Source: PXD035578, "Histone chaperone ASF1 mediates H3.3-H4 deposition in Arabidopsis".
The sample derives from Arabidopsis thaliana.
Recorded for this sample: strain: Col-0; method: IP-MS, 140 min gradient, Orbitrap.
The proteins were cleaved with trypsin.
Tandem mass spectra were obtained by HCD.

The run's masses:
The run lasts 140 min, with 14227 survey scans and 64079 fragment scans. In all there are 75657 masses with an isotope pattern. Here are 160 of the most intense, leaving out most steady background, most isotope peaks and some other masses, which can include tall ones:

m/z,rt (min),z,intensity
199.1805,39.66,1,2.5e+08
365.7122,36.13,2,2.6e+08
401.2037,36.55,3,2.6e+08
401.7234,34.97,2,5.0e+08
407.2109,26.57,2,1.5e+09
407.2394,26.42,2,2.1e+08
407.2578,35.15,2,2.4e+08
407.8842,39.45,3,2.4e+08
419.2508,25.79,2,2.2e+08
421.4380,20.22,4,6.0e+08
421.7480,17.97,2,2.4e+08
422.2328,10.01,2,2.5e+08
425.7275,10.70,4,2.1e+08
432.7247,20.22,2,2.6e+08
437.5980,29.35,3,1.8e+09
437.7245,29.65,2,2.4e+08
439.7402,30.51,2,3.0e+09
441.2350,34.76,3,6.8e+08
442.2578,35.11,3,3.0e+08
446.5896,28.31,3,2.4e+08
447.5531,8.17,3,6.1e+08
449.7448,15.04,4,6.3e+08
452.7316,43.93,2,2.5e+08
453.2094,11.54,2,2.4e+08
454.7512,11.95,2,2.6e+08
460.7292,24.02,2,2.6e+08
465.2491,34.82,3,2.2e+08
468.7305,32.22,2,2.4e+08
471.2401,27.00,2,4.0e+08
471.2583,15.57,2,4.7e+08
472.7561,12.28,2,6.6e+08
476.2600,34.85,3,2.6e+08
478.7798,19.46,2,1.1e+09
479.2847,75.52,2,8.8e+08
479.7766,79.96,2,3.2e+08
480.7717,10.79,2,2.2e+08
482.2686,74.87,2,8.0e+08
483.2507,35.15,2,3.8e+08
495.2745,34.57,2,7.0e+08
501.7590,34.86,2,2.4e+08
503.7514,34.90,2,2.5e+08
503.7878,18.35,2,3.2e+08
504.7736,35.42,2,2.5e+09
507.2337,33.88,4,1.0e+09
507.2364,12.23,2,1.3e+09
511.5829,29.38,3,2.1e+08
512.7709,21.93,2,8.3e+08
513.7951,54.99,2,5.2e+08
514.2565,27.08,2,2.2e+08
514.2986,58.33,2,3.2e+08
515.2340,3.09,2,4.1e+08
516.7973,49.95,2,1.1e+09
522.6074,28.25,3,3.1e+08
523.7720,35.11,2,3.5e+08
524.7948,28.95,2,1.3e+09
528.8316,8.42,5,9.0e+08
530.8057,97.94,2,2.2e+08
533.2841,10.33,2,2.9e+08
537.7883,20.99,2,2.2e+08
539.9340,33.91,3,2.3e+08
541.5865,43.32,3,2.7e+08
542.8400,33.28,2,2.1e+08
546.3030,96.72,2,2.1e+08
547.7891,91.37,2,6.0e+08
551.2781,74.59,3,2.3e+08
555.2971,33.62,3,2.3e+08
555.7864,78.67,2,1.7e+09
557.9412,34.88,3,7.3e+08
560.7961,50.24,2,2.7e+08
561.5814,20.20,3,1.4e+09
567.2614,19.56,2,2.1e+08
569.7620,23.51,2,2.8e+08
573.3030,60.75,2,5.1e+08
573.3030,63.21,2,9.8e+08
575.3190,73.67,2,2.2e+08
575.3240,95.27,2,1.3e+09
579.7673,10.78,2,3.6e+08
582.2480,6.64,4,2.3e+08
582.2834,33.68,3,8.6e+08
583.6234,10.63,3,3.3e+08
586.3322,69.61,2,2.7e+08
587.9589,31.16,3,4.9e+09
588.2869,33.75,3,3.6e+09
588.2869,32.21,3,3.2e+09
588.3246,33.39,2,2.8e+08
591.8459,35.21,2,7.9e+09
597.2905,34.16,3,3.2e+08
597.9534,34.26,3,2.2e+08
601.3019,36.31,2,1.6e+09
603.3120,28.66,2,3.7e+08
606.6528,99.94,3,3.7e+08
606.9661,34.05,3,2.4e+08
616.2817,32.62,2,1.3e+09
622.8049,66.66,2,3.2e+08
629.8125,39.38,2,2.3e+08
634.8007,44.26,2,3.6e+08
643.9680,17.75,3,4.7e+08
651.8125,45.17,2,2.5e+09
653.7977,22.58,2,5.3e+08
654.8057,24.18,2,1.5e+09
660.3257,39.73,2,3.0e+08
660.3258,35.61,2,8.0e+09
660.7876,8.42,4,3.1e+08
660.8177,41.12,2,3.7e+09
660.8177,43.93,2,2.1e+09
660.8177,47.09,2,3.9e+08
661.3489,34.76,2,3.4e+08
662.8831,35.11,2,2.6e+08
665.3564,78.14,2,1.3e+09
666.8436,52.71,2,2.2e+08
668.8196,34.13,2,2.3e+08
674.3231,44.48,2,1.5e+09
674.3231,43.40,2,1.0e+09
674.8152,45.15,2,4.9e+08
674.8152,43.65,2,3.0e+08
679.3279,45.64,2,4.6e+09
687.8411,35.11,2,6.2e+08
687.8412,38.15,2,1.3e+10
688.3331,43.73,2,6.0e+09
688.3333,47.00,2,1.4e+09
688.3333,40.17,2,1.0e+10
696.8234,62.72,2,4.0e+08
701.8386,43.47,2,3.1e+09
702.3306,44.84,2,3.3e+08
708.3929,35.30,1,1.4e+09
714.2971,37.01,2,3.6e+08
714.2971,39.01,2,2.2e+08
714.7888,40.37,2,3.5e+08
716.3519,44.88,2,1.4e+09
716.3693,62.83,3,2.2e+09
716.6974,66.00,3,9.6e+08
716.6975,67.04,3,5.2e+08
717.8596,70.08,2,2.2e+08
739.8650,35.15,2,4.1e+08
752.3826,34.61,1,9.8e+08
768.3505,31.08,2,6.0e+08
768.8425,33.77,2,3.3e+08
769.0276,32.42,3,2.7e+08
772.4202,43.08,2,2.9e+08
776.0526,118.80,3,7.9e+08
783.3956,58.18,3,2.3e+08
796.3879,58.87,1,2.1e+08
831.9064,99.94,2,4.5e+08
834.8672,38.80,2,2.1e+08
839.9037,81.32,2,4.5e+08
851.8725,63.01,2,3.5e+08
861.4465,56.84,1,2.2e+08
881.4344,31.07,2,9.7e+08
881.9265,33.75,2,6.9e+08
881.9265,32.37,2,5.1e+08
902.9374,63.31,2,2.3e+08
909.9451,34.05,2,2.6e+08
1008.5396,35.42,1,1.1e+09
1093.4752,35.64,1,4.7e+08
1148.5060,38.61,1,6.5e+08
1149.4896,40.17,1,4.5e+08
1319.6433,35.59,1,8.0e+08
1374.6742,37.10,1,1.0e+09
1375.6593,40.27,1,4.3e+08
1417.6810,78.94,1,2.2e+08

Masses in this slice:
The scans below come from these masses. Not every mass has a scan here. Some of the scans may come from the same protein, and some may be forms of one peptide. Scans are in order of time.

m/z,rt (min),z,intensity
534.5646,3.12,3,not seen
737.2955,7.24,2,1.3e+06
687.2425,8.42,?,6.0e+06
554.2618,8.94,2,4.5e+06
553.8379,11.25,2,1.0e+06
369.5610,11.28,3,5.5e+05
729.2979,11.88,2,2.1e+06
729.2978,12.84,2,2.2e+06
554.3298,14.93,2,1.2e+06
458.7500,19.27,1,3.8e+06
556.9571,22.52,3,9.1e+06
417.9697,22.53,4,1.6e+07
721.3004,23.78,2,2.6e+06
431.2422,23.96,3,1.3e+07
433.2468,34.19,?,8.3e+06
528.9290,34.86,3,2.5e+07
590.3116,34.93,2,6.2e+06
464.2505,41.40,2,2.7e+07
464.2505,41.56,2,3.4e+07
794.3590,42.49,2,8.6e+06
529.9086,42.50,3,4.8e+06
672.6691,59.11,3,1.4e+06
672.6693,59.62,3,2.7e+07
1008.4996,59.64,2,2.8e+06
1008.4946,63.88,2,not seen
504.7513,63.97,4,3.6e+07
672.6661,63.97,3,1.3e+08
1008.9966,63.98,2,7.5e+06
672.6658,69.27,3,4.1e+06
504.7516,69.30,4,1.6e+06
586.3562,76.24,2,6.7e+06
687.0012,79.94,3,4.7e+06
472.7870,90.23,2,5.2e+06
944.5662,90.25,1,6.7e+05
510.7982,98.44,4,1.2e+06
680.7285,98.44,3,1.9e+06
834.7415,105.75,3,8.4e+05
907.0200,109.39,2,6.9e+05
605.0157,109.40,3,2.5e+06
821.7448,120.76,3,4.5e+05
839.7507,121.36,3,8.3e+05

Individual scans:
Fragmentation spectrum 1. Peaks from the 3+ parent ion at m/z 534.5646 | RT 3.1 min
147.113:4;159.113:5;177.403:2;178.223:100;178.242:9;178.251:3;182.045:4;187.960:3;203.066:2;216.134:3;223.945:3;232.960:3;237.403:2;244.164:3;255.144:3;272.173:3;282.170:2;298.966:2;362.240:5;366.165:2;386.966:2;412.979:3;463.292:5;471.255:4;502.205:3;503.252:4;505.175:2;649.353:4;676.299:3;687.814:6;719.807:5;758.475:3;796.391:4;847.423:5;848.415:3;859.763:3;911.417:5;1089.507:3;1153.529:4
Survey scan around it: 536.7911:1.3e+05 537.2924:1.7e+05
Suggested sequence: VSDM(+15.99)NQDM(+15.99)DATSKK (very strong, 99%)
From: Calcineurin-binding protein 1 (CABIN1, F4JV59)
Peak annotations: 147.113 -> y1; 159.113 -> a2; 362.240 -> y3; 463.292 -> y4; 649.353 -> y6; 796.391 -> y7; 847.423 -> y8-CH4SO; 911.417 -> y8; 1153.529 -> y10

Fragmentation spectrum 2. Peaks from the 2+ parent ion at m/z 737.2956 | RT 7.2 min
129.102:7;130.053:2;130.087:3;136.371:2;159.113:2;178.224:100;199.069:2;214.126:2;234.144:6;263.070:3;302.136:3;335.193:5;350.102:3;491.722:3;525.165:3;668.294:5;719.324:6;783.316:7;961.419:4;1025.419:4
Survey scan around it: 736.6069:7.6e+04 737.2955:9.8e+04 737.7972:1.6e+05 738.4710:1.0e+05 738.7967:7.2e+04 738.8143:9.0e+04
Relative to scan 1, this peptide measures about 128.10 Da lighter. Moved by the same mass: scan 1's y3 to 234.144 (y2 here), y4 to 335.193 (y3 here), y7 to 668.294 (y6 here), y8 to 783.316 (y7 here), y10 to 1025.419 (y9 here).
Suggested sequence: VSDM(+15.99)NQDM(+15.99)DATSK (very strong, 99%)
From: Calcineurin-binding protein 1 (CABIN1, F4JV59)
Peak annotations: 129.102 -> y1-H2O; 130.087 -> y1-NH3; 159.113 -> a2; 234.144 -> y2; 302.136 -> b3; 335.193 -> y3; 350.102 -> SDM(+15.99) internal; 668.294 -> y6; 719.324 -> y7-CH4SO; 783.316 -> y7; 961.419 -> y9-CH4SO; 1025.419 -> y9

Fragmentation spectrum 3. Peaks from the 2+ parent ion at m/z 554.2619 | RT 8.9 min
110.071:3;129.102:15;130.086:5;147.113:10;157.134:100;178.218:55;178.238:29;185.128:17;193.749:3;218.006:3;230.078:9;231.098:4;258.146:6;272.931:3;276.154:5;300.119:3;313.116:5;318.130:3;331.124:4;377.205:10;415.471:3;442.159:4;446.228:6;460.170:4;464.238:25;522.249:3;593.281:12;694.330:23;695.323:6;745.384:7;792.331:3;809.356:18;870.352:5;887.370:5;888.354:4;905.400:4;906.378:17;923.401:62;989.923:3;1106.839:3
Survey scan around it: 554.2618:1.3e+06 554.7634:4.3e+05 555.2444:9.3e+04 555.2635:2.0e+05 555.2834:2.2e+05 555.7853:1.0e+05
Suggested sequence: AINDTESTEK (very strong, 99%)
From: Calcineurin-binding protein 1 (CABIN1, F4JV59)
Peak annotations: 129.102 -> y1-H2O; 130.086 -> y1-NH3; 147.113 -> y1; 157.134 -> a2; 185.128 -> b2; 230.078 -> ND internal; 231.098 -> TE internal; 258.146 -> y2-H2O; 276.154 -> y2; 300.119 -> TES-H2O internal; 313.116 -> NDT-H2O internal; 318.130 -> TES internal; 331.124 -> NDT internal; 377.205 -> y3; 446.228 -> y4-H2O; 460.170 -> NDTE internal; 464.238 -> y4; 593.281 -> y5; 694.330 -> y6; 792.331 -> y7-NH3; 809.356 -> y7; 905.400 -> y8-H2O; 906.378 -> y8-NH3; 923.401 -> y8

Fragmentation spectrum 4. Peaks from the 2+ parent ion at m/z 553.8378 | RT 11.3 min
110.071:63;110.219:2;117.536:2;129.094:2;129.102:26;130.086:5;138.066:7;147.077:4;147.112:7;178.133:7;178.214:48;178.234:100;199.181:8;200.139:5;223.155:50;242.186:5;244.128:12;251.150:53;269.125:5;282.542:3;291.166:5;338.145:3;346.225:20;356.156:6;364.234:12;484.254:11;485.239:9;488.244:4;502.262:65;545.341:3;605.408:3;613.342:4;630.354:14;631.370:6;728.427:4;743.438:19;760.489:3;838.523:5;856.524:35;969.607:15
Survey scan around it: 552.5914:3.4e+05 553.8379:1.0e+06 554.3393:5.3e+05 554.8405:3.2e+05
Suggested sequence: HLILKPNGSK (very strong, 99%)
From: Vegetative storage protein 1 (VSP1, O49195)
Peak annotations: 110.071 -> imm(H); 129.102 -> y1-H2O; 130.086 -> y1-NH3; 147.112 -> y1; 223.155 -> a2; 242.186 -> LK internal; 251.150 -> b2; 269.125 -> PNG internal; 291.166 -> y3; 346.225 -> b3-H2O; 356.156 -> PNGS internal; 364.234 -> b3; 484.254 -> y5-H2O; 485.239 -> y5-NH3; 502.262 -> y5; 605.408 -> b5; 630.354 -> y6; 743.438 -> y7; 856.524 -> y8; 969.607 -> y9

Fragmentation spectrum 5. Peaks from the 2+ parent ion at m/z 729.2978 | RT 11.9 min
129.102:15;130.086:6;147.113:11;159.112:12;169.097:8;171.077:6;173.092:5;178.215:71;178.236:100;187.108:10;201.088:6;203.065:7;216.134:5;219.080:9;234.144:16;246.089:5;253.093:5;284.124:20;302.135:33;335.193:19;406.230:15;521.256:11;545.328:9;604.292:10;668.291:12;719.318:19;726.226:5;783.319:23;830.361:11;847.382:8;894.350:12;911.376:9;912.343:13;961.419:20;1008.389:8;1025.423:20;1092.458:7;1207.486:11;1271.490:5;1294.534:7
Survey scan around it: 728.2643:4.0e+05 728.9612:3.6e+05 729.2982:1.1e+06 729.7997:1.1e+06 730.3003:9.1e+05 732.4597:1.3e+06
Relative to scan 2, the neutral mass is about 16.00 Da lighter. Recurring here: that scan's b3, y2, y3, y6, y7 and y9.
Suggested sequence: VSDMNQDM(+15.99)DATSK (very strong, 99%)
From: Calcineurin-binding protein 1 (CABIN1, F4JV59)
Peak annotations: 129.102 -> y1-H2O; 130.086 -> y1-NH3; 147.113 -> y1; 159.112 -> a2; 169.097 -> b2-H2O; 173.092 -> AT internal; 187.108 -> b2; 203.065 -> SD internal; 216.134 -> y2-H2O; 234.144 -> y2; 246.089 -> MN internal; 284.124 -> b3-H2O; 302.135 -> b3; 335.193 -> y3; 406.230 -> y4; 521.256 -> y5; 604.292 -> y6-CH4SO; 668.291 -> y6; 719.318 -> y7-CH4SO; 783.319 -> y7; 847.382 -> y8-CH4SO; 894.350 -> y8-NH3; 911.376 -> y8; 961.419 -> y9-CH4SO; 1008.389 -> y9-NH3; 1025.423 -> y9; 1092.458 -> y10-CH4SO; 1207.486 -> y11-CH4SO; 1271.490 -> y11

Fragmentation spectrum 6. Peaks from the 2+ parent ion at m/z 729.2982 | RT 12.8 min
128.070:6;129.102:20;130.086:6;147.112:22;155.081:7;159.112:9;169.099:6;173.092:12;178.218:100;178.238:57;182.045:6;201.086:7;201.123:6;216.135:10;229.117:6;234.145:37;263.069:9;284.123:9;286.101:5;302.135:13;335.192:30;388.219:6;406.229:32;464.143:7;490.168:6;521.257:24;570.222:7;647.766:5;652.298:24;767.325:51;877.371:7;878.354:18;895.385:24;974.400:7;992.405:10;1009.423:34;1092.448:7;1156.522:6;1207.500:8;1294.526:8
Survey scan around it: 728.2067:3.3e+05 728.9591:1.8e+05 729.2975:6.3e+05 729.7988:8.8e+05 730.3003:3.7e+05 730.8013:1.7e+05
Same precursor as scan 5. A modification may sit on another residue here, which would move the fragments between the two sites. Recurring here: scan 5's b3, y1, y2, y3, y4 and y5.
Suggested sequence: VSDM(+15.99)NQDMDATSK (very strong, 99%)
From: Calcineurin-binding protein 1 (CABIN1, F4JV59)
Peak annotations: 129.102 -> y1-H2O; 130.086 -> y1-NH3; 147.112 -> y1; 155.081 -> AT-H2O internal; 159.112 -> a2; 169.099 -> b2-H2O; 173.092 -> AT internal; 216.135 -> y2-H2O; 234.145 -> y2; 263.069 -> DM(+15.99) internal; 284.123 -> b3-H2O; 302.135 -> b3; 335.192 -> y3; 388.219 -> y4-H2O; 406.229 -> y4; 464.143 -> SDM(+15.99)N internal; 521.257 -> y5; 570.222 -> y10-NH3^2; 652.298 -> y6; 767.325 -> y7; 877.371 -> y8-H2O; 878.354 -> y8-NH3; 895.385 -> y8; 992.405 -> y9-NH3; 1009.423 -> y9; 1294.526 -> y12-CH4SO

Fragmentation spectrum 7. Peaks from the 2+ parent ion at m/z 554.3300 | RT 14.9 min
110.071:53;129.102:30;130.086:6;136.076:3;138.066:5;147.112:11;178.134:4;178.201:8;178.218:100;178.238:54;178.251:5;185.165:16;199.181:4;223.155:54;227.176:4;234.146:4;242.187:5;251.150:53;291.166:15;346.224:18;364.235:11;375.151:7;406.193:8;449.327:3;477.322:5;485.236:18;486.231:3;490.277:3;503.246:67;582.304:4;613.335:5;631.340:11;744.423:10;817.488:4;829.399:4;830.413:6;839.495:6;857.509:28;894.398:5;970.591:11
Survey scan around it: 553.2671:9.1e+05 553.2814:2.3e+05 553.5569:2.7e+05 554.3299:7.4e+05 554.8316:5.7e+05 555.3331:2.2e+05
Against scan 4, the neutral mass is about 0.98 Da heavier. Shared peaks include that scan's b2, b3, y1 and y3. Moved by the same mass: scan 4's y5 to 503.246, y6 to 631.340, y7 to 744.423, y8 to 857.509, y9 to 970.591.
Suggested sequence: HLILKPN(+0.98)GSK (very strong, 99%)
From: Vegetative storage protein 1 (VSP1, O49195)
Peak annotations: 110.071 -> imm(H); 129.102 -> y1-H2O; 130.086 -> y1-NH3; 147.112 -> y1; 199.181 -> LI-CO internal; 223.155 -> a2; 227.176 -> LI internal; 234.146 -> y2; 242.187 -> LK internal; 251.150 -> b2; 291.166 -> y3; 346.224 -> b3-H2O; 364.235 -> b3; 406.193 -> y4; 477.322 -> b4; 485.236 -> y5-H2O; 503.246 -> y5; 613.335 -> y6-H2O; 631.340 -> y6; 744.423 -> y7; 817.488 -> b7; 839.495 -> y8-H2O; 857.509 -> y8; 970.591 -> y9

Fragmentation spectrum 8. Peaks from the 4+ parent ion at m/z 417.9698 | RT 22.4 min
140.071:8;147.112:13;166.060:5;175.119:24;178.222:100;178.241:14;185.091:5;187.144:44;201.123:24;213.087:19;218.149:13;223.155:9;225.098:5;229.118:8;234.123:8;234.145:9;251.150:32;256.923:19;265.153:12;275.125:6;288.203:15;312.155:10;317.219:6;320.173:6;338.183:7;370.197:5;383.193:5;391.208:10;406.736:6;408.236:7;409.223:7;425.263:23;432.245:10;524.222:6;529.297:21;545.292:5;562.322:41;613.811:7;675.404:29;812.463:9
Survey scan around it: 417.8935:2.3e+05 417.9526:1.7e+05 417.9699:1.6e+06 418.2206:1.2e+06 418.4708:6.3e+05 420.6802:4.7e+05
Suggested sequence: VETIANDNHLHHLR (very strong, 99%)
From: Calcineurin-binding protein 1 (CABIN1, F4JV59)
Peak annotations: 175.119 -> y1; 201.123 -> a2; 229.118 -> b2; 288.203 -> y2; 312.155 -> b3-H2O; 406.736 -> y6^2; 408.236 -> y3-NH3; 425.263 -> y3; 545.292 -> y4-NH3; 562.322 -> y4; 613.811 -> y10^2; 675.404 -> y5; 812.463 -> y6

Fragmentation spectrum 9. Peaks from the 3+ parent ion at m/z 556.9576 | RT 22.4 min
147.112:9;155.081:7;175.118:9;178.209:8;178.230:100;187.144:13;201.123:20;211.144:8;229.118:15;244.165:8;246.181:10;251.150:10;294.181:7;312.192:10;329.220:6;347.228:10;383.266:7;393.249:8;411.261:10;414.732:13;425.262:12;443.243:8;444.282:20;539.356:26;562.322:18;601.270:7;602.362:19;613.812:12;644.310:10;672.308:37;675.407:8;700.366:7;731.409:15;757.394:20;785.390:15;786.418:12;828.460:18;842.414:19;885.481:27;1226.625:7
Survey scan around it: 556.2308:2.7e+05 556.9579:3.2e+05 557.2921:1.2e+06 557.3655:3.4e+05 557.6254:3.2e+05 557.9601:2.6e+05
Same neutral mass as scan 8, in a different charge state and at about the same time. The peaks in common include that scan's b2, y1, y3, y4, y5 and y10^2.
Suggested sequence: VETIANDNHLHHLR (very strong, 99%)
From: Calcineurin-binding protein 1 (CABIN1, F4JV59)
Peak annotations: 175.118 -> y1; 201.123 -> a2; 229.118 -> b2; 425.262 -> y3; 443.243 -> b4; 562.322 -> y4; 613.812 -> y10^2; 675.407 -> y5; 785.390 -> y13^2; 1226.625 -> y10

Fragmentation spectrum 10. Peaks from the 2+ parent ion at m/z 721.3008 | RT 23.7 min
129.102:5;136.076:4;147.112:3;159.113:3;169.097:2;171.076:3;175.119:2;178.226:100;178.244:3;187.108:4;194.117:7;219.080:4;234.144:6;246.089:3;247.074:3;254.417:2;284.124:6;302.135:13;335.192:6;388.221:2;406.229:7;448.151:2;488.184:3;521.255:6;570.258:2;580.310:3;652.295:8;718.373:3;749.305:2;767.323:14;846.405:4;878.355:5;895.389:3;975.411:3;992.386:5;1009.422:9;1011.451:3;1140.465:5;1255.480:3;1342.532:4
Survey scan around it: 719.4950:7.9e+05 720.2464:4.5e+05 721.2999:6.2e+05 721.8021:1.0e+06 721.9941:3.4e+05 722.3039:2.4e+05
Compared with scan 5, the neutral mass is about 15.99 Da lighter. Shared peaks include scan 5's b2, b3, y1, y2, y3, y4 and y5. Moved by the same mass: that scan's y6 to 652.295, y7 to 767.323, y8 to 895.389, y9 to 1009.422, y11 to 1255.480.
Suggested sequence: VSDMNQDMDATSK (very strong, 99%)
From: Calcineurin-binding protein 1 (CABIN1, F4JV59)
Peak annotations: 129.102 -> y1-H2O; 147.112 -> y1; 159.113 -> a2; 169.097 -> b2-H2O; 187.108 -> b2; 219.080 -> DM-CO internal; 234.144 -> y2; 246.089 -> MN internal; 247.074 -> DM internal; 284.124 -> b3-H2O; 302.135 -> b3; 335.192 -> y3; 388.221 -> y4-H2O; 406.229 -> y4; 448.151 -> SDMN internal; 521.255 -> y5; 652.295 -> y6; 749.305 -> y7-H2O; 767.323 -> y7; 878.355 -> y8-NH3; 895.389 -> y8; 992.386 -> y9-NH3; 1009.422 -> y9; 1140.465 -> y10; 1255.480 -> y11; 1342.532 -> y12

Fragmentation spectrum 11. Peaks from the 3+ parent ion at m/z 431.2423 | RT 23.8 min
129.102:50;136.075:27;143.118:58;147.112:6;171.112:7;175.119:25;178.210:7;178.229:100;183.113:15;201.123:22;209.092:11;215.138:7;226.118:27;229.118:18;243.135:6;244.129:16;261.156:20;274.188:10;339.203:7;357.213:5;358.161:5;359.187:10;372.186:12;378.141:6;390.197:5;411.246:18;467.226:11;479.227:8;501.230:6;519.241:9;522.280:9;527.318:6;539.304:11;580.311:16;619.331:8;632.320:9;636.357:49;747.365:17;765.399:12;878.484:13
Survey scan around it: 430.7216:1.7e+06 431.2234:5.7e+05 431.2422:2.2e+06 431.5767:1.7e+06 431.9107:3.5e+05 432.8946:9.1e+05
Suggested sequence: GIDKLEPQHVR (very strong, 99%)
From: Calcineurin-binding protein 1 (CABIN1, F4JV59)
Peak annotations: 143.118 -> a2; 171.112 -> b2; 175.119 -> y1; 274.188 -> y2; 357.213 -> IDK internal; 411.246 -> y3; 522.280 -> y4-NH3; 527.318 -> b5; 539.304 -> y4; 619.331 -> y5-NH3; 636.357 -> y5; 765.399 -> y6; 878.484 -> y7

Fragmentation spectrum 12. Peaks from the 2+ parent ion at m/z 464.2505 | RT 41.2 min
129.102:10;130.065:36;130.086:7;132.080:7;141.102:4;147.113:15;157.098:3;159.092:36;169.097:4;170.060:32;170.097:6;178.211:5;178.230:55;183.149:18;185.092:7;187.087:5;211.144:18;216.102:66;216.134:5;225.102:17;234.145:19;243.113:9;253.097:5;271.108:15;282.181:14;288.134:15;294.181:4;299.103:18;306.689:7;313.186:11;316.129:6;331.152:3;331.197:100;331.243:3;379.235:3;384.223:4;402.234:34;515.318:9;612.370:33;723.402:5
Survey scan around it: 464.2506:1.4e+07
Suggested sequence: WEPLAPSK (very strong, 99%)
From: Calcineurin-binding protein 1 (CABIN1, F4JV59)
Peak annotations: 129.102 -> y1-H2O; 130.086 -> y1-NH3; 141.102 -> AP-CO internal; 147.113 -> y1; 157.098 -> PS-CO internal; 159.092 -> imm(W); 169.097 -> AP internal; 183.149 -> PL-CO internal; 185.092 -> PS internal; 211.144 -> PL internal; 216.134 -> y2-H2O; 234.145 -> y2; 282.181 -> PLA internal; 288.134 -> a2; 306.689 -> y6^2; 313.186 -> y3-H2O; 316.129 -> b2; 331.197 -> y3; 379.235 -> PLAP internal; 384.223 -> y4-H2O; 402.234 -> y4; 515.318 -> y5; 612.370 -> y6; 723.402 -> y7-H2O

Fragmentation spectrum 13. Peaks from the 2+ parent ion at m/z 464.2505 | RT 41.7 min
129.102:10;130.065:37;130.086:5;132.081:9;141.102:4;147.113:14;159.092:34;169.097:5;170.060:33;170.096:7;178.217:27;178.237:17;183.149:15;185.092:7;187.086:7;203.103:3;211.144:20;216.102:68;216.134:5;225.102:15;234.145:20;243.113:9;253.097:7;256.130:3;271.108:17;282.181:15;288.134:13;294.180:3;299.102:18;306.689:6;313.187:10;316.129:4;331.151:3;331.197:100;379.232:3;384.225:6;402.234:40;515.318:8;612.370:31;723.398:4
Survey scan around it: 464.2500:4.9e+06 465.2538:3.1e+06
Same precursor as scan 12 and at about the same time. The peaks in common include that scan's b2, y1, y2, y3, y4, y5, y6 and y6^2.
Suggested sequence: WEPLAPSK (very strong, 99%)
From: Calcineurin-binding protein 1 (CABIN1, F4JV59)
Peak annotations: 129.102 -> y1-H2O; 130.086 -> y1-NH3; 141.102 -> AP-CO internal; 147.113 -> y1; 159.092 -> imm(W); 169.097 -> AP internal; 183.149 -> PL-CO internal; 185.092 -> PS internal; 211.144 -> PL internal; 216.134 -> y2-H2O; 234.145 -> y2; 256.130 -> APS internal; 282.181 -> PLA internal; 288.134 -> a2; 306.689 -> y6^2; 313.187 -> y3-H2O; 316.129 -> b2; 331.197 -> y3; 379.232 -> PLAP internal; 384.225 -> y4-H2O; 402.234 -> y4; 515.318 -> y5; 612.370 -> y6; 723.398 -> y7-H2O

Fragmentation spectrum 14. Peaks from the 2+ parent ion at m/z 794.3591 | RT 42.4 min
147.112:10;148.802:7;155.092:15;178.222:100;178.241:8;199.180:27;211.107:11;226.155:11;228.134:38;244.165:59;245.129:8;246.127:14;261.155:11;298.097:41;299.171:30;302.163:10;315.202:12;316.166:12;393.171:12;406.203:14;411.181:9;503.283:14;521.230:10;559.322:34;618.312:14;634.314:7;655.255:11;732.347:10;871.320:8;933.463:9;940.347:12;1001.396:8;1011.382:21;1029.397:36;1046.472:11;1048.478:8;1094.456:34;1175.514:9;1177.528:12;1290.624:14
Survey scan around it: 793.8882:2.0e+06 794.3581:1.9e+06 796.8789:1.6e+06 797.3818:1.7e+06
Suggested sequence: HC(+57.02)IEDTDSAPFAPK (very strong, 99%)
From: Calcineurin-binding protein 1 (CABIN1, F4JV59)
Peak annotations: 147.112 -> y1; 226.155 -> y2-H2O; 244.165 -> y2; 245.129 -> PF internal; 298.097 -> b2; 315.202 -> y3; 316.166 -> APF internal; 393.171 -> b3-H2O; 411.181 -> b3; 559.322 -> y5; 655.255 -> b5; 871.320 -> b7; 933.463 -> y9; 940.347 -> b8-H2O; 1001.396 -> a9; 1011.382 -> b9-H2O; 1029.397 -> b9; 1048.478 -> y10; 1177.528 -> y11; 1290.624 -> y12

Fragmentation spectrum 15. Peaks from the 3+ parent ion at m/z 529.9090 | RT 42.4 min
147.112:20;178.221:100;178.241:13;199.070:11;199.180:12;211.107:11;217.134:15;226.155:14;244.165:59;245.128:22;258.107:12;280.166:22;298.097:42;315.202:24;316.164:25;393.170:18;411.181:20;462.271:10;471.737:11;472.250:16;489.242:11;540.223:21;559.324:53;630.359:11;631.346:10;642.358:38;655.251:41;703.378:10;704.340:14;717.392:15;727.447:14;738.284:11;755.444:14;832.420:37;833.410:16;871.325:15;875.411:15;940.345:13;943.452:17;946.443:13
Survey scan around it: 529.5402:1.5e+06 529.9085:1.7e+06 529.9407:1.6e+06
The same neutral mass as scan 14, at another charge and at about the same time. Recurring here: scan 14's b2, b3, b5, b7, y1, y2, y3 and y5.
Suggested sequence: HC(+57.02)IEDTDSAPFAPK (very strong, 99%)
From: Calcineurin-binding protein 1 (CABIN1, F4JV59)
Peak annotations: 147.112 -> y1; 217.134 -> PF-CO internal; 226.155 -> y2-H2O; 244.165 -> y2; 245.128 -> PF internal; 280.166 -> y5^2; 298.097 -> b2; 315.202 -> y3; 316.164 -> APF internal; 393.170 -> b3-H2O; 411.181 -> b3; 462.271 -> y4; 540.223 -> b4; 559.324 -> y5; 630.359 -> y6; 655.251 -> b5; 717.392 -> y7; 738.284 -> b6-H2O; 832.420 -> y8; 871.325 -> b7; 940.345 -> b8-H2O
Probable second peptide in the scan: RLDSIGLENTEANR (3+, m/z 529.94): 472.250 -> b4; 489.242 -> y4; 642.358 -> b6; 755.444 -> b7

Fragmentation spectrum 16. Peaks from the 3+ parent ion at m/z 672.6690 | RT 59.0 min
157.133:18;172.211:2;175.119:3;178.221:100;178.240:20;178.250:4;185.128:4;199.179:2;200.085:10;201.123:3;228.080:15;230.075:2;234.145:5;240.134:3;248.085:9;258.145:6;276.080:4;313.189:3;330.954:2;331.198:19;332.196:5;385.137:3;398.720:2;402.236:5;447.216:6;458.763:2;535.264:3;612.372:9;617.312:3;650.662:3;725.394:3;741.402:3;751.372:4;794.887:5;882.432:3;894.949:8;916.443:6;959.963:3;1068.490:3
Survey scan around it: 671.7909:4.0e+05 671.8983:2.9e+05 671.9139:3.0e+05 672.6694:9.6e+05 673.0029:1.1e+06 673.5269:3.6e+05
Relative to scan 12, this peptide measures about 1088.50 Da heavier. Shared peaks include that scan's y2, y3, y4 and y6.
Suggested sequence: AINDTESTEKWEPLAPSK (strong, 90%)
From: Calcineurin-binding protein 1 (CABIN1, F4JV59)
Peak annotations: 157.133 -> a2; 185.128 -> b2; 234.145 -> y2; 313.189 -> y3-H2O; 331.198 -> y3; 402.236 -> y4; 612.372 -> y6; 741.402 -> y7; 751.372 -> y13^2; 916.443 -> y16^2

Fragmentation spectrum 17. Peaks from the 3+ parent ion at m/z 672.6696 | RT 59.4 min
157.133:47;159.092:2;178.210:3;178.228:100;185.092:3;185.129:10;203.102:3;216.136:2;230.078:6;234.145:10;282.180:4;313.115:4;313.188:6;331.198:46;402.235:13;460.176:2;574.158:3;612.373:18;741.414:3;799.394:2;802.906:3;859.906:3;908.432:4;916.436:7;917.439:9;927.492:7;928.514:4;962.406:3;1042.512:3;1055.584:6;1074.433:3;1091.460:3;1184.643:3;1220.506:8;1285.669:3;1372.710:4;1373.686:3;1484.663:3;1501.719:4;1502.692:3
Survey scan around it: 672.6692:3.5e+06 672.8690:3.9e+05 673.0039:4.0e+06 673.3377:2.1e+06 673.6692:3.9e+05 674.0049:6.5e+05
Same precursor as scan 16 and at about the same time. The peaks in common include that scan's b2, y2, y3, y4, y6, y7 and y16^2.
Suggested sequence: AINDTESTEKWEPLAPSK (very strong, 99%)
From: Calcineurin-binding protein 1 (CABIN1, F4JV59)
Peak annotations: 157.133 -> a2; 159.092 -> imm(W); 185.092 -> PS internal; 185.129 -> b2; 216.136 -> y2-H2O; 230.078 -> ND internal; 234.145 -> y2; 282.180 -> PLA internal; 313.188 -> y3-H2O; 331.198 -> y3; 402.235 -> y4; 612.373 -> y6; 741.414 -> y7; 916.436 -> y16^2; 927.492 -> y8; 1055.584 -> y9; 1285.669 -> y11; 1372.710 -> y12; 1484.663 -> b13-NH3

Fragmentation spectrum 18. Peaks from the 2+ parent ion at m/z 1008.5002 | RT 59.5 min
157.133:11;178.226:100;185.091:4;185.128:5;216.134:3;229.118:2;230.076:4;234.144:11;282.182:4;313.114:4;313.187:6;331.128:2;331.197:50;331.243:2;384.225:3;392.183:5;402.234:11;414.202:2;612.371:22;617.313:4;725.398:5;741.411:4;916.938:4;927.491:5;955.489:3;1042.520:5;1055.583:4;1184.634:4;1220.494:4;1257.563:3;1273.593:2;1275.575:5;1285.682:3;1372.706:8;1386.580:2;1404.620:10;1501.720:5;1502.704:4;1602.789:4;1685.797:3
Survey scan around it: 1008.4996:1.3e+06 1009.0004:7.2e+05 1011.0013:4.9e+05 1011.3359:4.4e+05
Same neutral mass as scan 16, in a different charge state and at about the same time. Recurring here: scan 16's b2, y2, y3, y4, y6 and y7.
Suggested sequence: AINDTESTEKWEPLAPSK (very strong, 99%)
From: Calcineurin-binding protein 1 (CABIN1, F4JV59)
Peak annotations: 157.133 -> a2; 185.091 -> PS internal; 185.128 -> b2; 216.134 -> y2-H2O; 230.076 -> ND internal; 234.144 -> y2; 282.182 -> PLA internal; 313.187 -> y3-H2O; 331.197 -> y3; 384.225 -> y4-H2O; 402.234 -> y4; 414.202 -> b4; 612.371 -> y6; 741.411 -> y7; 927.491 -> y8; 1055.583 -> y9; 1184.634 -> y10; 1257.563 -> b11-H2O; 1275.575 -> b11; 1285.682 -> y11; 1372.706 -> y12; 1404.620 -> b12; 1602.789 -> y14; 1685.797 -> b15

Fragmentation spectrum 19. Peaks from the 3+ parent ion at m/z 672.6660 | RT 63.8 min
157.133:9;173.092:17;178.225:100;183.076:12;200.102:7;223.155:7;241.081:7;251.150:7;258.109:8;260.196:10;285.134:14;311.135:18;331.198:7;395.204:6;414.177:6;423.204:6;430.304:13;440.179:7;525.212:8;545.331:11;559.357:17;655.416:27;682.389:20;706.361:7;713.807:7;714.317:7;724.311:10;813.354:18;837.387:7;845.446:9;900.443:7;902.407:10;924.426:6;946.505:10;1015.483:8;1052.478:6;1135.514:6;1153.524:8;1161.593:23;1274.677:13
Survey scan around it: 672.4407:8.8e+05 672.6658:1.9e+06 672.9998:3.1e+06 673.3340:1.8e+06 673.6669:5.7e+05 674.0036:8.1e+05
Suggested sequence: EAQEFHLSQTYHDGLLK (very strong, 99%)
From: Calcineurin-binding protein 1 (CABIN1, F4JV59)
Peak annotations: 173.092 -> a2; 183.076 -> b2-H2O; 200.102 -> AQ internal; 223.155 -> HL-CO internal; 251.150 -> HL internal; 258.109 -> QE internal; 260.196 -> y2; 285.134 -> FH internal; 311.135 -> b3-H2O; 414.177 -> EFH internal; 430.304 -> y4; 440.179 -> b4-H2O; 545.331 -> y5; 682.389 -> y6; 724.311 -> b6-H2O; 813.354 -> b14-H2O^2; 837.387 -> b7-H2O; 845.446 -> y7; 924.426 -> b8-H2O; 946.505 -> y8; 1052.478 -> b9-H2O; 1153.524 -> b10-H2O; 1161.593 -> y10; 1274.677 -> y11

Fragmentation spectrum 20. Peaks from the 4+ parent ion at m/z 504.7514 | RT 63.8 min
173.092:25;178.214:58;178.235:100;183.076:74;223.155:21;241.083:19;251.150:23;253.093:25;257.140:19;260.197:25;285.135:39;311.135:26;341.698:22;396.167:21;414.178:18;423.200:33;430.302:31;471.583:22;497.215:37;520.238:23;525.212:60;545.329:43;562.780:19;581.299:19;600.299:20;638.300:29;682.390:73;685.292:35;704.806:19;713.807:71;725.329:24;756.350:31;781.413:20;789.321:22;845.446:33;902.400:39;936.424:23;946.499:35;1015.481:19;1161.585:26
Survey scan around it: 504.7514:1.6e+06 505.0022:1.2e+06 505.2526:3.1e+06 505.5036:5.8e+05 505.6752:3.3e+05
The same neutral mass as scan 19, at another charge and at about the same time. The peaks in common include that scan's y2, y4, y5, y6, y7, y8 and y10.
Suggested sequence: EAQEFHLSQTYHDGLLK (strong, 90%)
From: Calcineurin-binding protein 1 (CABIN1, F4JV59)
Peak annotations: 173.092 -> a2; 183.076 -> b2-H2O; 260.197 -> y2; 311.135 -> b3-H2O; 341.698 -> y6^2; 396.167 -> EFH-H2O internal; 414.178 -> EFH internal; 423.200 -> HDGL internal; 430.302 -> y4; 545.329 -> y5; 581.299 -> y10^2; 682.390 -> y6; 845.446 -> y7; 946.499 -> y8; 1161.585 -> y10

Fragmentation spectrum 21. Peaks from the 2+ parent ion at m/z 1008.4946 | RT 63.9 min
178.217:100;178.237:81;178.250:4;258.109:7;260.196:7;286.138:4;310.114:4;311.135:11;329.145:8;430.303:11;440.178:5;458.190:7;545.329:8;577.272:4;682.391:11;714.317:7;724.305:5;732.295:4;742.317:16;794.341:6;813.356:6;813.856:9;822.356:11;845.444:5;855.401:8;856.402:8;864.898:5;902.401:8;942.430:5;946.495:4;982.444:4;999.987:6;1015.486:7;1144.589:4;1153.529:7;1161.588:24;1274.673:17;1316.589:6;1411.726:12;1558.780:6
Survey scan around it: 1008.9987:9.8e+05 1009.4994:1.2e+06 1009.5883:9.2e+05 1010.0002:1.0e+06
The same neutral mass as scan 19, in a different charge state and at about the same time. Recurring here: that scan's y2, y4, y5, y6, y7, y8, y10 and y11.
Suggested sequence: EAQEFHLSQTYHDGLLK (very strong, 99%)
From: Calcineurin-binding protein 1 (CABIN1, F4JV59)
Peak annotations: 258.109 -> QE internal; 260.196 -> y2; 286.138 -> DGL internal; 310.114 -> HDG internal; 311.135 -> b3-H2O; 329.145 -> b3; 430.303 -> y4; 440.178 -> b4-H2O; 458.190 -> b4; 545.329 -> y5; 577.272 -> b10-H2O^2; 682.391 -> y6; 714.317 -> a6; 724.305 -> b6-H2O; 742.317 -> b6; 813.356 -> b14-H2O^2; 813.856 -> b14-NH3^2; 822.356 -> b14^2; 845.444 -> y7; 855.401 -> b7; 856.402 -> b7 13C; 942.430 -> b8; 946.495 -> y8; 999.987 -> precursor-NH3^2; 1153.529 -> b10-H2O; 1161.588 -> y10; 1274.673 -> y11; 1316.589 -> b11-H2O; 1411.726 -> y12; 1558.780 -> y13

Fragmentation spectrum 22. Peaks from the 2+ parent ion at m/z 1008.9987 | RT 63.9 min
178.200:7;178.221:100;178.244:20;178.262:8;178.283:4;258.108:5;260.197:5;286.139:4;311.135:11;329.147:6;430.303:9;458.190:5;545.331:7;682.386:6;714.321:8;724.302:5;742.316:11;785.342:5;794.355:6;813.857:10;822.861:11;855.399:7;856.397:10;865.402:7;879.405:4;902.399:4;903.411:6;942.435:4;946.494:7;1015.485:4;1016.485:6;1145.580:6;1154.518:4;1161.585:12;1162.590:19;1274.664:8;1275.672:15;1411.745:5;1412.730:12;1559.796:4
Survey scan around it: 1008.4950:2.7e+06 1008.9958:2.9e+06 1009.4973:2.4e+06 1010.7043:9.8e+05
Suggested sequence: EAQEFHLSQTYHDGLLK selected as M+1 (very strong, 99%)
From: Calcineurin-binding protein 1 (CABIN1, F4JV59)
Peak annotations: 260.197 -> y2; 286.139 -> DGL internal; 311.135 -> b3-H2O; 329.147 -> b3; 430.303 -> y4; 458.190 -> b4; 545.331 -> y5; 682.386 -> y6; 714.321 -> a6; 724.302 -> b6-H2O; 742.316 -> b6; 785.342 -> b13-NH3^2; 813.857 -> b14-NH3^2; 855.399 -> b7; 856.397 -> b7 13C; 942.435 -> b8; 946.494 -> y8; 1154.518 -> b10-NH3; 1161.585 -> y10; 1162.590 -> y10 13C; 1274.664 -> y11; 1275.672 -> y11 13C; 1411.745 -> y12

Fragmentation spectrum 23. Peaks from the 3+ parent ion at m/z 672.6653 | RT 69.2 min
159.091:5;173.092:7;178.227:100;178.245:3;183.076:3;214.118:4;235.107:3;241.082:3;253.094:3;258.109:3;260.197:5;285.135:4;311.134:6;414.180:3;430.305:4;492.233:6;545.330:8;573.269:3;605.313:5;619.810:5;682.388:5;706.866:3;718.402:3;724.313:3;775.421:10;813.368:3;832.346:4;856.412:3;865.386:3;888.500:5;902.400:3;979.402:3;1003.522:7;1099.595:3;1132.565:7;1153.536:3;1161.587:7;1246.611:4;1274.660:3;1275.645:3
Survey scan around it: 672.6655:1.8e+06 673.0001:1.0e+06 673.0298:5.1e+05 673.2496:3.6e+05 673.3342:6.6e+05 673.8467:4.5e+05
Same neutral mass as scan 21, in a different charge state, but 5 min later. Shared peaks include scan 21's y2, y4, y5, y6, y10 and y11.
Suggested sequence: EAQEFHLSQTYHDGLLK (strong, 90%)
From: Calcineurin-binding protein 1 (CABIN1, F4JV59)
Peak annotations: 173.092 -> a2; 183.076 -> b2-H2O; 260.197 -> y2; 311.134 -> b3-H2O; 414.180 -> EFH internal; 430.305 -> y4; 545.330 -> y5; 682.388 -> y6; 724.313 -> b6-H2O; 1153.536 -> b10-H2O; 1161.587 -> y10; 1274.660 -> y11

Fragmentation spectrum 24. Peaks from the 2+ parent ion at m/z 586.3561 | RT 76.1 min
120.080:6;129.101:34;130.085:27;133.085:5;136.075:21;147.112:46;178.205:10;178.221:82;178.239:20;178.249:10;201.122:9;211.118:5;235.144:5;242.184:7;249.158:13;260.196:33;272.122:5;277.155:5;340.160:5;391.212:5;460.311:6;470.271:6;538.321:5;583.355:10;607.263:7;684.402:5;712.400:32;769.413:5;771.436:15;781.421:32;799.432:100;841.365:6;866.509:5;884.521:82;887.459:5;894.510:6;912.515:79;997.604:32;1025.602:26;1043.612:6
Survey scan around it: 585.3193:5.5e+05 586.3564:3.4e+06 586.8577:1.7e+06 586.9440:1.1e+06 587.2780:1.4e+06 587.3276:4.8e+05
Suggested sequence: ARELLESILK (very strong, 99%)
From: Calcineurin-binding protein 1 (CABIN1, F4JV59)
Peak annotations: 129.101 -> y1-H2O; 130.085 -> y1-NH3; 147.112 -> y1; 201.122 -> SI internal; 211.118 -> b2-NH3; 242.184 -> y2-H2O; 260.196 -> y2; 340.160 -> b3-NH3; 391.212 -> b7-H2O^2; 460.311 -> y4; 470.271 -> b4; 583.355 -> b5; 684.402 -> a6; 712.400 -> b6; 771.436 -> a7; 781.421 -> b7-H2O; 799.432 -> b7; 884.521 -> a8; 894.510 -> b8-H2O; 912.515 -> b8; 997.604 -> a9; 1025.602 -> b9

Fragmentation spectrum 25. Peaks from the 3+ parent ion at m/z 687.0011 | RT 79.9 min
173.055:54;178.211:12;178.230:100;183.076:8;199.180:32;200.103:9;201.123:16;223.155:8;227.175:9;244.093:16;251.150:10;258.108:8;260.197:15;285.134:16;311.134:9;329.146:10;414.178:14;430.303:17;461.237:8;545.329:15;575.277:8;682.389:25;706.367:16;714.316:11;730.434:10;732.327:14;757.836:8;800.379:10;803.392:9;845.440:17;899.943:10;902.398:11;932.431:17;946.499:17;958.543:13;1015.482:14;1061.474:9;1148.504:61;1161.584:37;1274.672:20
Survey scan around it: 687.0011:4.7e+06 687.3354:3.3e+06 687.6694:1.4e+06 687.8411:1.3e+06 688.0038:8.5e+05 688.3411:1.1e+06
Compared with scan 20, the neutral mass is about 43.00 Da heavier. Shared peaks include scan 20's y2, y4, y5, y6, y8 and y10.
Suggested sequence: (+43.01)-EAQEFHLSQTYHDGLLK (moderate, 70%)
From: Calcineurin-binding protein 1 (CABIN1, F4JV59), if the peptide is right
Peak annotations: 173.055 -> b1; 244.093 -> b2; 260.197 -> y2; 311.134 -> AQE-H2O internal; 329.146 -> AQE internal; 414.178 -> EFH internal; 430.303 -> y4; 545.329 -> y5; 682.389 -> y6; 706.367 -> y12^2; 757.836 -> b12^2; 899.943 -> y15-NH3^2; 946.499 -> y8; 1161.584 -> y10; 1274.672 -> y11

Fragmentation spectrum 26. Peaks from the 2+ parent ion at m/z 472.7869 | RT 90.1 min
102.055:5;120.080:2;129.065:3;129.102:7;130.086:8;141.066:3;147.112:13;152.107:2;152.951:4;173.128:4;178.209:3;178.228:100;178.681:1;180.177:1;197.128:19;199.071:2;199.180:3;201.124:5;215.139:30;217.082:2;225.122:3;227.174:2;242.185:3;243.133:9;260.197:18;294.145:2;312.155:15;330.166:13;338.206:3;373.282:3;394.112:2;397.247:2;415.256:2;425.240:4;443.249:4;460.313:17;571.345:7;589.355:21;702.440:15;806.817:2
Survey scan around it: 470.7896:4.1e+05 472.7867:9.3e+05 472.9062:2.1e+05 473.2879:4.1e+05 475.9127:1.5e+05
Compared with scan 24, the neutral mass is about 227.14 Da lighter. Recurring here: scan 24's y1, y2 and y4. Moved by the same mass: scan 24's b4 to 243.133 (b2 here).
Suggested sequence: ELLESILK (strong, 95%)
From: Calcineurin-binding protein 1 (CABIN1, F4JV59) (or a close relative)
Peak annotations: 102.055 -> a1; 129.102 -> y1-H2O; 130.086 -> y1-NH3; 147.112 -> y1; 173.128 -> SI-CO internal; 199.071 -> ES-H2O internal; 199.180 -> LL-CO internal; 201.124 -> SI internal; 215.139 -> a2; 217.082 -> ES internal; 225.122 -> b2-H2O; 227.174 -> LL internal; 242.185 -> y2-H2O; 243.133 -> b2; 260.197 -> y2; 312.155 -> LES-H2O internal; 330.166 -> LES internal; 338.206 -> b3-H2O; 373.282 -> y3; 443.249 -> LLES internal; 460.313 -> y4; 571.345 -> y5-H2O; 589.355 -> y5; 702.440 -> y6

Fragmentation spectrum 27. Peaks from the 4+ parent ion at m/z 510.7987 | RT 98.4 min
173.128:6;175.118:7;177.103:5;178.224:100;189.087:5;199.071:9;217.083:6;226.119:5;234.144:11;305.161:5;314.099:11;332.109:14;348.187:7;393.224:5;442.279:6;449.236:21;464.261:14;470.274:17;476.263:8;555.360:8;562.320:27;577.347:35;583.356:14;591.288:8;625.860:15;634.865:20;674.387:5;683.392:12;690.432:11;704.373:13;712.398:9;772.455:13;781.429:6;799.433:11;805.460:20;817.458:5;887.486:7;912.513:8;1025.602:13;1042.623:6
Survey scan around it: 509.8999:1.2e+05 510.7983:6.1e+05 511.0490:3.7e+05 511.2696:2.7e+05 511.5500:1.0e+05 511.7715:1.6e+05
Compared with scan 24, this peptide measures about 868.47 Da heavier. Recurring here: that scan's b4, b5, b6, b7, b8 and b9.
Suggested sequence: ARELLESILKDPIITNSK (very strong, 99%)
From: Calcineurin-binding protein 1 (CABIN1, F4JV59)
Peak annotations: 234.144 -> y2; 348.187 -> y3; 442.279 -> a4; 449.236 -> y4; 470.274 -> b4; 555.360 -> a5; 562.320 -> y5; 577.347 -> b10^2; 583.356 -> b5; 625.860 -> b11-H2O^2; 634.865 -> b11^2; 674.387 -> b12-H2O^2; 683.392 -> b12^2; 712.398 -> b6; 772.455 -> y7; 781.429 -> b7-H2O; 799.433 -> b7; 887.486 -> y8; 912.513 -> b8; 1025.602 -> b9
Probable second peptide in the scan: DTDILAAFR (2+, m/z 511.27): 175.118 -> y1; 217.083 -> b2; 332.109 -> b3; 393.224 -> y3; 464.261 -> y4; 690.432 -> y6; 805.460 -> y7

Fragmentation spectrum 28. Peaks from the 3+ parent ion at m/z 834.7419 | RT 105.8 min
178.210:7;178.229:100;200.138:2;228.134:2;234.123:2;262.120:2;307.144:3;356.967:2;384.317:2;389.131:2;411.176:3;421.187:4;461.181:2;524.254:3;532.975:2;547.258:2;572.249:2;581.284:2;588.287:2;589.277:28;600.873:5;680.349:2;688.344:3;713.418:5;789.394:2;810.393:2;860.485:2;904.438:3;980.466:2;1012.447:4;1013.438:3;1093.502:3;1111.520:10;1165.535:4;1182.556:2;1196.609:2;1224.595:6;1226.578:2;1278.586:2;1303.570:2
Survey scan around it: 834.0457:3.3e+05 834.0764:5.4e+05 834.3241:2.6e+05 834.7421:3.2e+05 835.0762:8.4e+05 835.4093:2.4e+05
Suggested sequence: SWHLGVETSNIINFDTVPANC(+57.02)K (very strong, 99%)
From: Vegetative storage protein 1 (VSP1, O49195)
Peak annotations: 307.144 -> y2; 411.176 -> b3; 421.187 -> y3; 524.254 -> b4; 547.258 -> b10-H2O^2; 572.249 -> y5-NH3; 581.284 -> b5; 589.277 -> y5; 680.349 -> b6; 688.344 -> y6; 789.394 -> y7; 1093.502 -> b10-H2O; 1111.520 -> b10; 1165.535 -> y10; 1196.609 -> a11; 1224.595 -> b11

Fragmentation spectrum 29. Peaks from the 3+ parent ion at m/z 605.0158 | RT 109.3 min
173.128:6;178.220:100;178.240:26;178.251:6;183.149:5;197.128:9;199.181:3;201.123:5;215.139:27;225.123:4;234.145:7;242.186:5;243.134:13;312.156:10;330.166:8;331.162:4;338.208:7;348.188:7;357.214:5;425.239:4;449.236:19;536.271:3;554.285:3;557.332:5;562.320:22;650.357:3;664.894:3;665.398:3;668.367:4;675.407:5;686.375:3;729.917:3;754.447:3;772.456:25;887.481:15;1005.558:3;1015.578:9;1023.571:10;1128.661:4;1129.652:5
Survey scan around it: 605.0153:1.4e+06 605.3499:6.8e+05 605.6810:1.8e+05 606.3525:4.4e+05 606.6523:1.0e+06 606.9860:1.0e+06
Compared with scan 27, this peptide measures about 227.14 Da lighter. The peaks in common include that scan's y2, y3, y4, y5, y7 and y8. Moved by the same mass: scan 27's b4 to 243.134 (b2 here).
Suggested sequence: ELLESILKDPIITNSK (very strong, 99%)
From: Calcineurin-binding protein 1 (CABIN1, F4JV59)
Peak annotations: 173.128 -> SI-CO internal; 201.123 -> SI internal; 215.139 -> a2; 225.123 -> y4^2; 234.145 -> y2; 242.186 -> LK internal; 243.134 -> b2; 312.156 -> LES-H2O internal; 330.166 -> LES internal; 331.162 -> y3-NH3; 338.208 -> y6^2; 348.188 -> y3; 357.214 -> LKD internal; 449.236 -> y4; 554.285 -> b5-H2O; 562.320 -> y5; 664.894 -> y12^2; 665.398 -> y12^2 13C; 675.407 -> y6; 754.447 -> y7-H2O; 772.456 -> y7; 887.481 -> y8; 1015.578 -> y9; 1023.571 -> b9-H2O; 1128.661 -> y10

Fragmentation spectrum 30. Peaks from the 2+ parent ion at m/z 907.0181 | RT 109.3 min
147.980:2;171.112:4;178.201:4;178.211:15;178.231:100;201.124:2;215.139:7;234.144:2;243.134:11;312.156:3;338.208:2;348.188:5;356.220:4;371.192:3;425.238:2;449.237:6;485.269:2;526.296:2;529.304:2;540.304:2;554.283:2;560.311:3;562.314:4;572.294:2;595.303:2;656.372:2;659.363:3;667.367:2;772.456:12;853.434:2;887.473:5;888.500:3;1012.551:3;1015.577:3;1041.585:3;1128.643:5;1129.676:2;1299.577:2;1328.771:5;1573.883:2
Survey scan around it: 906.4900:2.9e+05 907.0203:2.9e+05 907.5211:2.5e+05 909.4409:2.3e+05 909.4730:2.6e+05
Same neutral mass as scan 29, at another charge and at about the same time. The peaks in common include that scan's y2, y3, y4, y5, y7, y8, y9 and y10.
Suggested sequence: ELLESILKDPIITNSK (very strong, 99%)
From: Calcineurin-binding protein 1 (CABIN1, F4JV59)
Peak annotations: 215.139 -> a2; 234.144 -> y2; 243.134 -> b2; 338.208 -> b3-H2O; 348.188 -> y3; 356.220 -> b3; 449.237 -> y4; 485.269 -> b4; 554.283 -> b5-H2O; 562.314 -> y5; 572.294 -> b5; 656.372 -> y12-NH3^2; 667.367 -> b6-H2O; 772.456 -> y7; 887.473 -> y8; 1015.577 -> y9; 1041.585 -> b9; 1128.643 -> y10; 1328.771 -> y12

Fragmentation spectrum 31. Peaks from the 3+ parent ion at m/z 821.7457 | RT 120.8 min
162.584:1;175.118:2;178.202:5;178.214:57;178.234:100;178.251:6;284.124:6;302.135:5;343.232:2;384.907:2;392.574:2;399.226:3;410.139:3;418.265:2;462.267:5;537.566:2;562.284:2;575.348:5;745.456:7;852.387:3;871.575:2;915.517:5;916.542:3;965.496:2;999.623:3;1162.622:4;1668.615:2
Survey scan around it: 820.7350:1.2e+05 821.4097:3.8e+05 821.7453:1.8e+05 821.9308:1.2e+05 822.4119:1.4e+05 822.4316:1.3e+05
Suggested sequence: DSVLWNHLGTLSC(+57.02)SM(+15.99)GLLSISR selected as M+1 (strong, 90%)
From: Calcineurin-binding protein 1 (CABIN1, F4JV59)
Peak annotations: 175.118 -> y1; 284.124 -> b3-H2O; 302.135 -> b3; 462.267 -> y4; 562.284 -> b10^2; 575.348 -> y5; 745.456 -> y7; 852.387 -> b7; 965.496 -> b8

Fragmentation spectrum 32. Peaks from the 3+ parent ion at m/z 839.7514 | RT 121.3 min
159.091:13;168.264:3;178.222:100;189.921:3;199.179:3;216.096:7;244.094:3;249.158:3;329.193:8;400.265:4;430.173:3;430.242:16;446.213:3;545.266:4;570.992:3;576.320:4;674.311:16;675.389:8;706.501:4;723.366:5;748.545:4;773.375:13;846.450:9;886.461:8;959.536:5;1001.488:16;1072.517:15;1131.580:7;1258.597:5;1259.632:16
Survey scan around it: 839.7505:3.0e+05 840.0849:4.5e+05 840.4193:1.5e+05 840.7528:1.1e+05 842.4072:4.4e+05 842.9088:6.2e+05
Suggested sequence: KGYNIVGNIGDQWADLVEDTPGR (very strong, 99%)
From: Vegetative storage protein 1 (VSP1, O49195) (or a close relative)
Peak annotations: 159.091 -> imm(W); 216.096 -> DQ-CO internal; 244.094 -> DQ internal; 329.193 -> y3; 430.173 -> DQW internal; 430.242 -> y4; 545.266 -> y5; 576.320 -> b5; 674.311 -> y6; 675.389 -> b6; 723.366 -> b13^2; 773.375 -> y7; 846.450 -> b8; 886.461 -> y8; 959.536 -> b9; 1001.488 -> y9; 1072.517 -> y10; 1131.580 -> b11; 1258.597 -> y11; 1259.632 -> b12

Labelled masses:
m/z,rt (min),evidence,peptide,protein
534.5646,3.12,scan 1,VSDM(+15.99)NQDM(+15.99)DATSKK,CABIN1
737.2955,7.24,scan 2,VSDM(+15.99)NQDM(+15.99)DATSK,CABIN1
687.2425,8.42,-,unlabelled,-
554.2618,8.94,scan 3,AINDTESTEK,CABIN1
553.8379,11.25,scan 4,HLILKPNGSK,VSP1
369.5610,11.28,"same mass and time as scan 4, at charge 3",HLILKPNGSK,VSP1
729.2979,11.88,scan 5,VSDMNQDM(+15.99)DATSK,CABIN1
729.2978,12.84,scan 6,VSDM(+15.99)NQDMDATSK,CABIN1
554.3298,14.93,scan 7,HLILKPN(+0.98)GSK,VSP1
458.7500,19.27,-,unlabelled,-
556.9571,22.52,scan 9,VETIANDNHLHHLR,CABIN1
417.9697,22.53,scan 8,VETIANDNHLHHLR,CABIN1
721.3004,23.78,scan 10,VSDMNQDMDATSK,CABIN1
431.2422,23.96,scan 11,GIDKLEPQHVR,CABIN1
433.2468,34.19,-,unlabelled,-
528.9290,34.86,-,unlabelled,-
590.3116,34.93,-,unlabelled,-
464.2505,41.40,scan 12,WEPLAPSK,CABIN1
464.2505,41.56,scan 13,WEPLAPSK,CABIN1
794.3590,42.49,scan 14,HC(+57.02)IEDTDSAPFAPK,CABIN1
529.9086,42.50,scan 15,HC(+57.02)IEDTDSAPFAPK,CABIN1
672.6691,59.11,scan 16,AINDTESTEKWEPLAPSK,CABIN1
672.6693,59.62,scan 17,AINDTESTEKWEPLAPSK,CABIN1
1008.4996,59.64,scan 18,AINDTESTEKWEPLAPSK,CABIN1
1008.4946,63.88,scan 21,EAQEFHLSQTYHDGLLK,CABIN1
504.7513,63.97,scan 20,EAQEFHLSQTYHDGLLK,CABIN1
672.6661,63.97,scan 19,EAQEFHLSQTYHDGLLK,CABIN1
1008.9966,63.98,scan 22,EAQEFHLSQTYHDGLLK selected as M+1,CABIN1
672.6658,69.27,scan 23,EAQEFHLSQTYHDGLLK,CABIN1
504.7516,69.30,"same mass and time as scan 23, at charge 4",EAQEFHLSQTYHDGLLK,CABIN1
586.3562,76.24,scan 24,ARELLESILK,CABIN1
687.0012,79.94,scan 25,(+43.01)-EAQEFHLSQTYHDGLLK (uncertain),"CABIN1, if the peptide is right"
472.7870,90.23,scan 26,ELLESILK,CABIN1 (or a close relative)
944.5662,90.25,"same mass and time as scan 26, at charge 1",ELLESILK,CABIN1 (or a close relative)
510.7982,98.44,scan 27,ARELLESILKDPIITNSK,CABIN1
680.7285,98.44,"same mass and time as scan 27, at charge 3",ARELLESILKDPIITNSK,CABIN1
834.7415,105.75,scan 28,SWHLGVETSNIINFDTVPANC(+57.02)K,VSP1
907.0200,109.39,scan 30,ELLESILKDPIITNSK,CABIN1
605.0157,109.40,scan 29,ELLESILKDPIITNSK,CABIN1
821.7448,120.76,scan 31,DSVLWNHLGTLSC(+57.02)SM(+15.99)GLLSISR selected as M+1,CABIN1
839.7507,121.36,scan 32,KGYNIVGNIGDQWADLVEDTPGR,VSP1 (or a close relative)

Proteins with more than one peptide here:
- Scans 1, 2, 3, 5, 6, 8, 9, 10, 11, 12, 13, 14, 15, 16, 17, 18, 19, 20, 21, 22, 23, 24, 26, 27, 29, 30 and 31: 14 peptides of Calcineurin-binding protein 1 (CABIN1, F4JV59). These scans cover residues 6-40, 49-80, 116-137, 192-216 and 225-238 of its 1863 residues. 1 of the peptides could also come from a close relative. Scan 25 may belong here too.
- Scans 4, 7, 28 and 32: 3 peptides of Vegetative storage protein 1 (VSP1, O49195). These scans cover residues 59-80, 209-218 and 235-257 of its 270 residues. 1 of the peptides could also come from a close relative.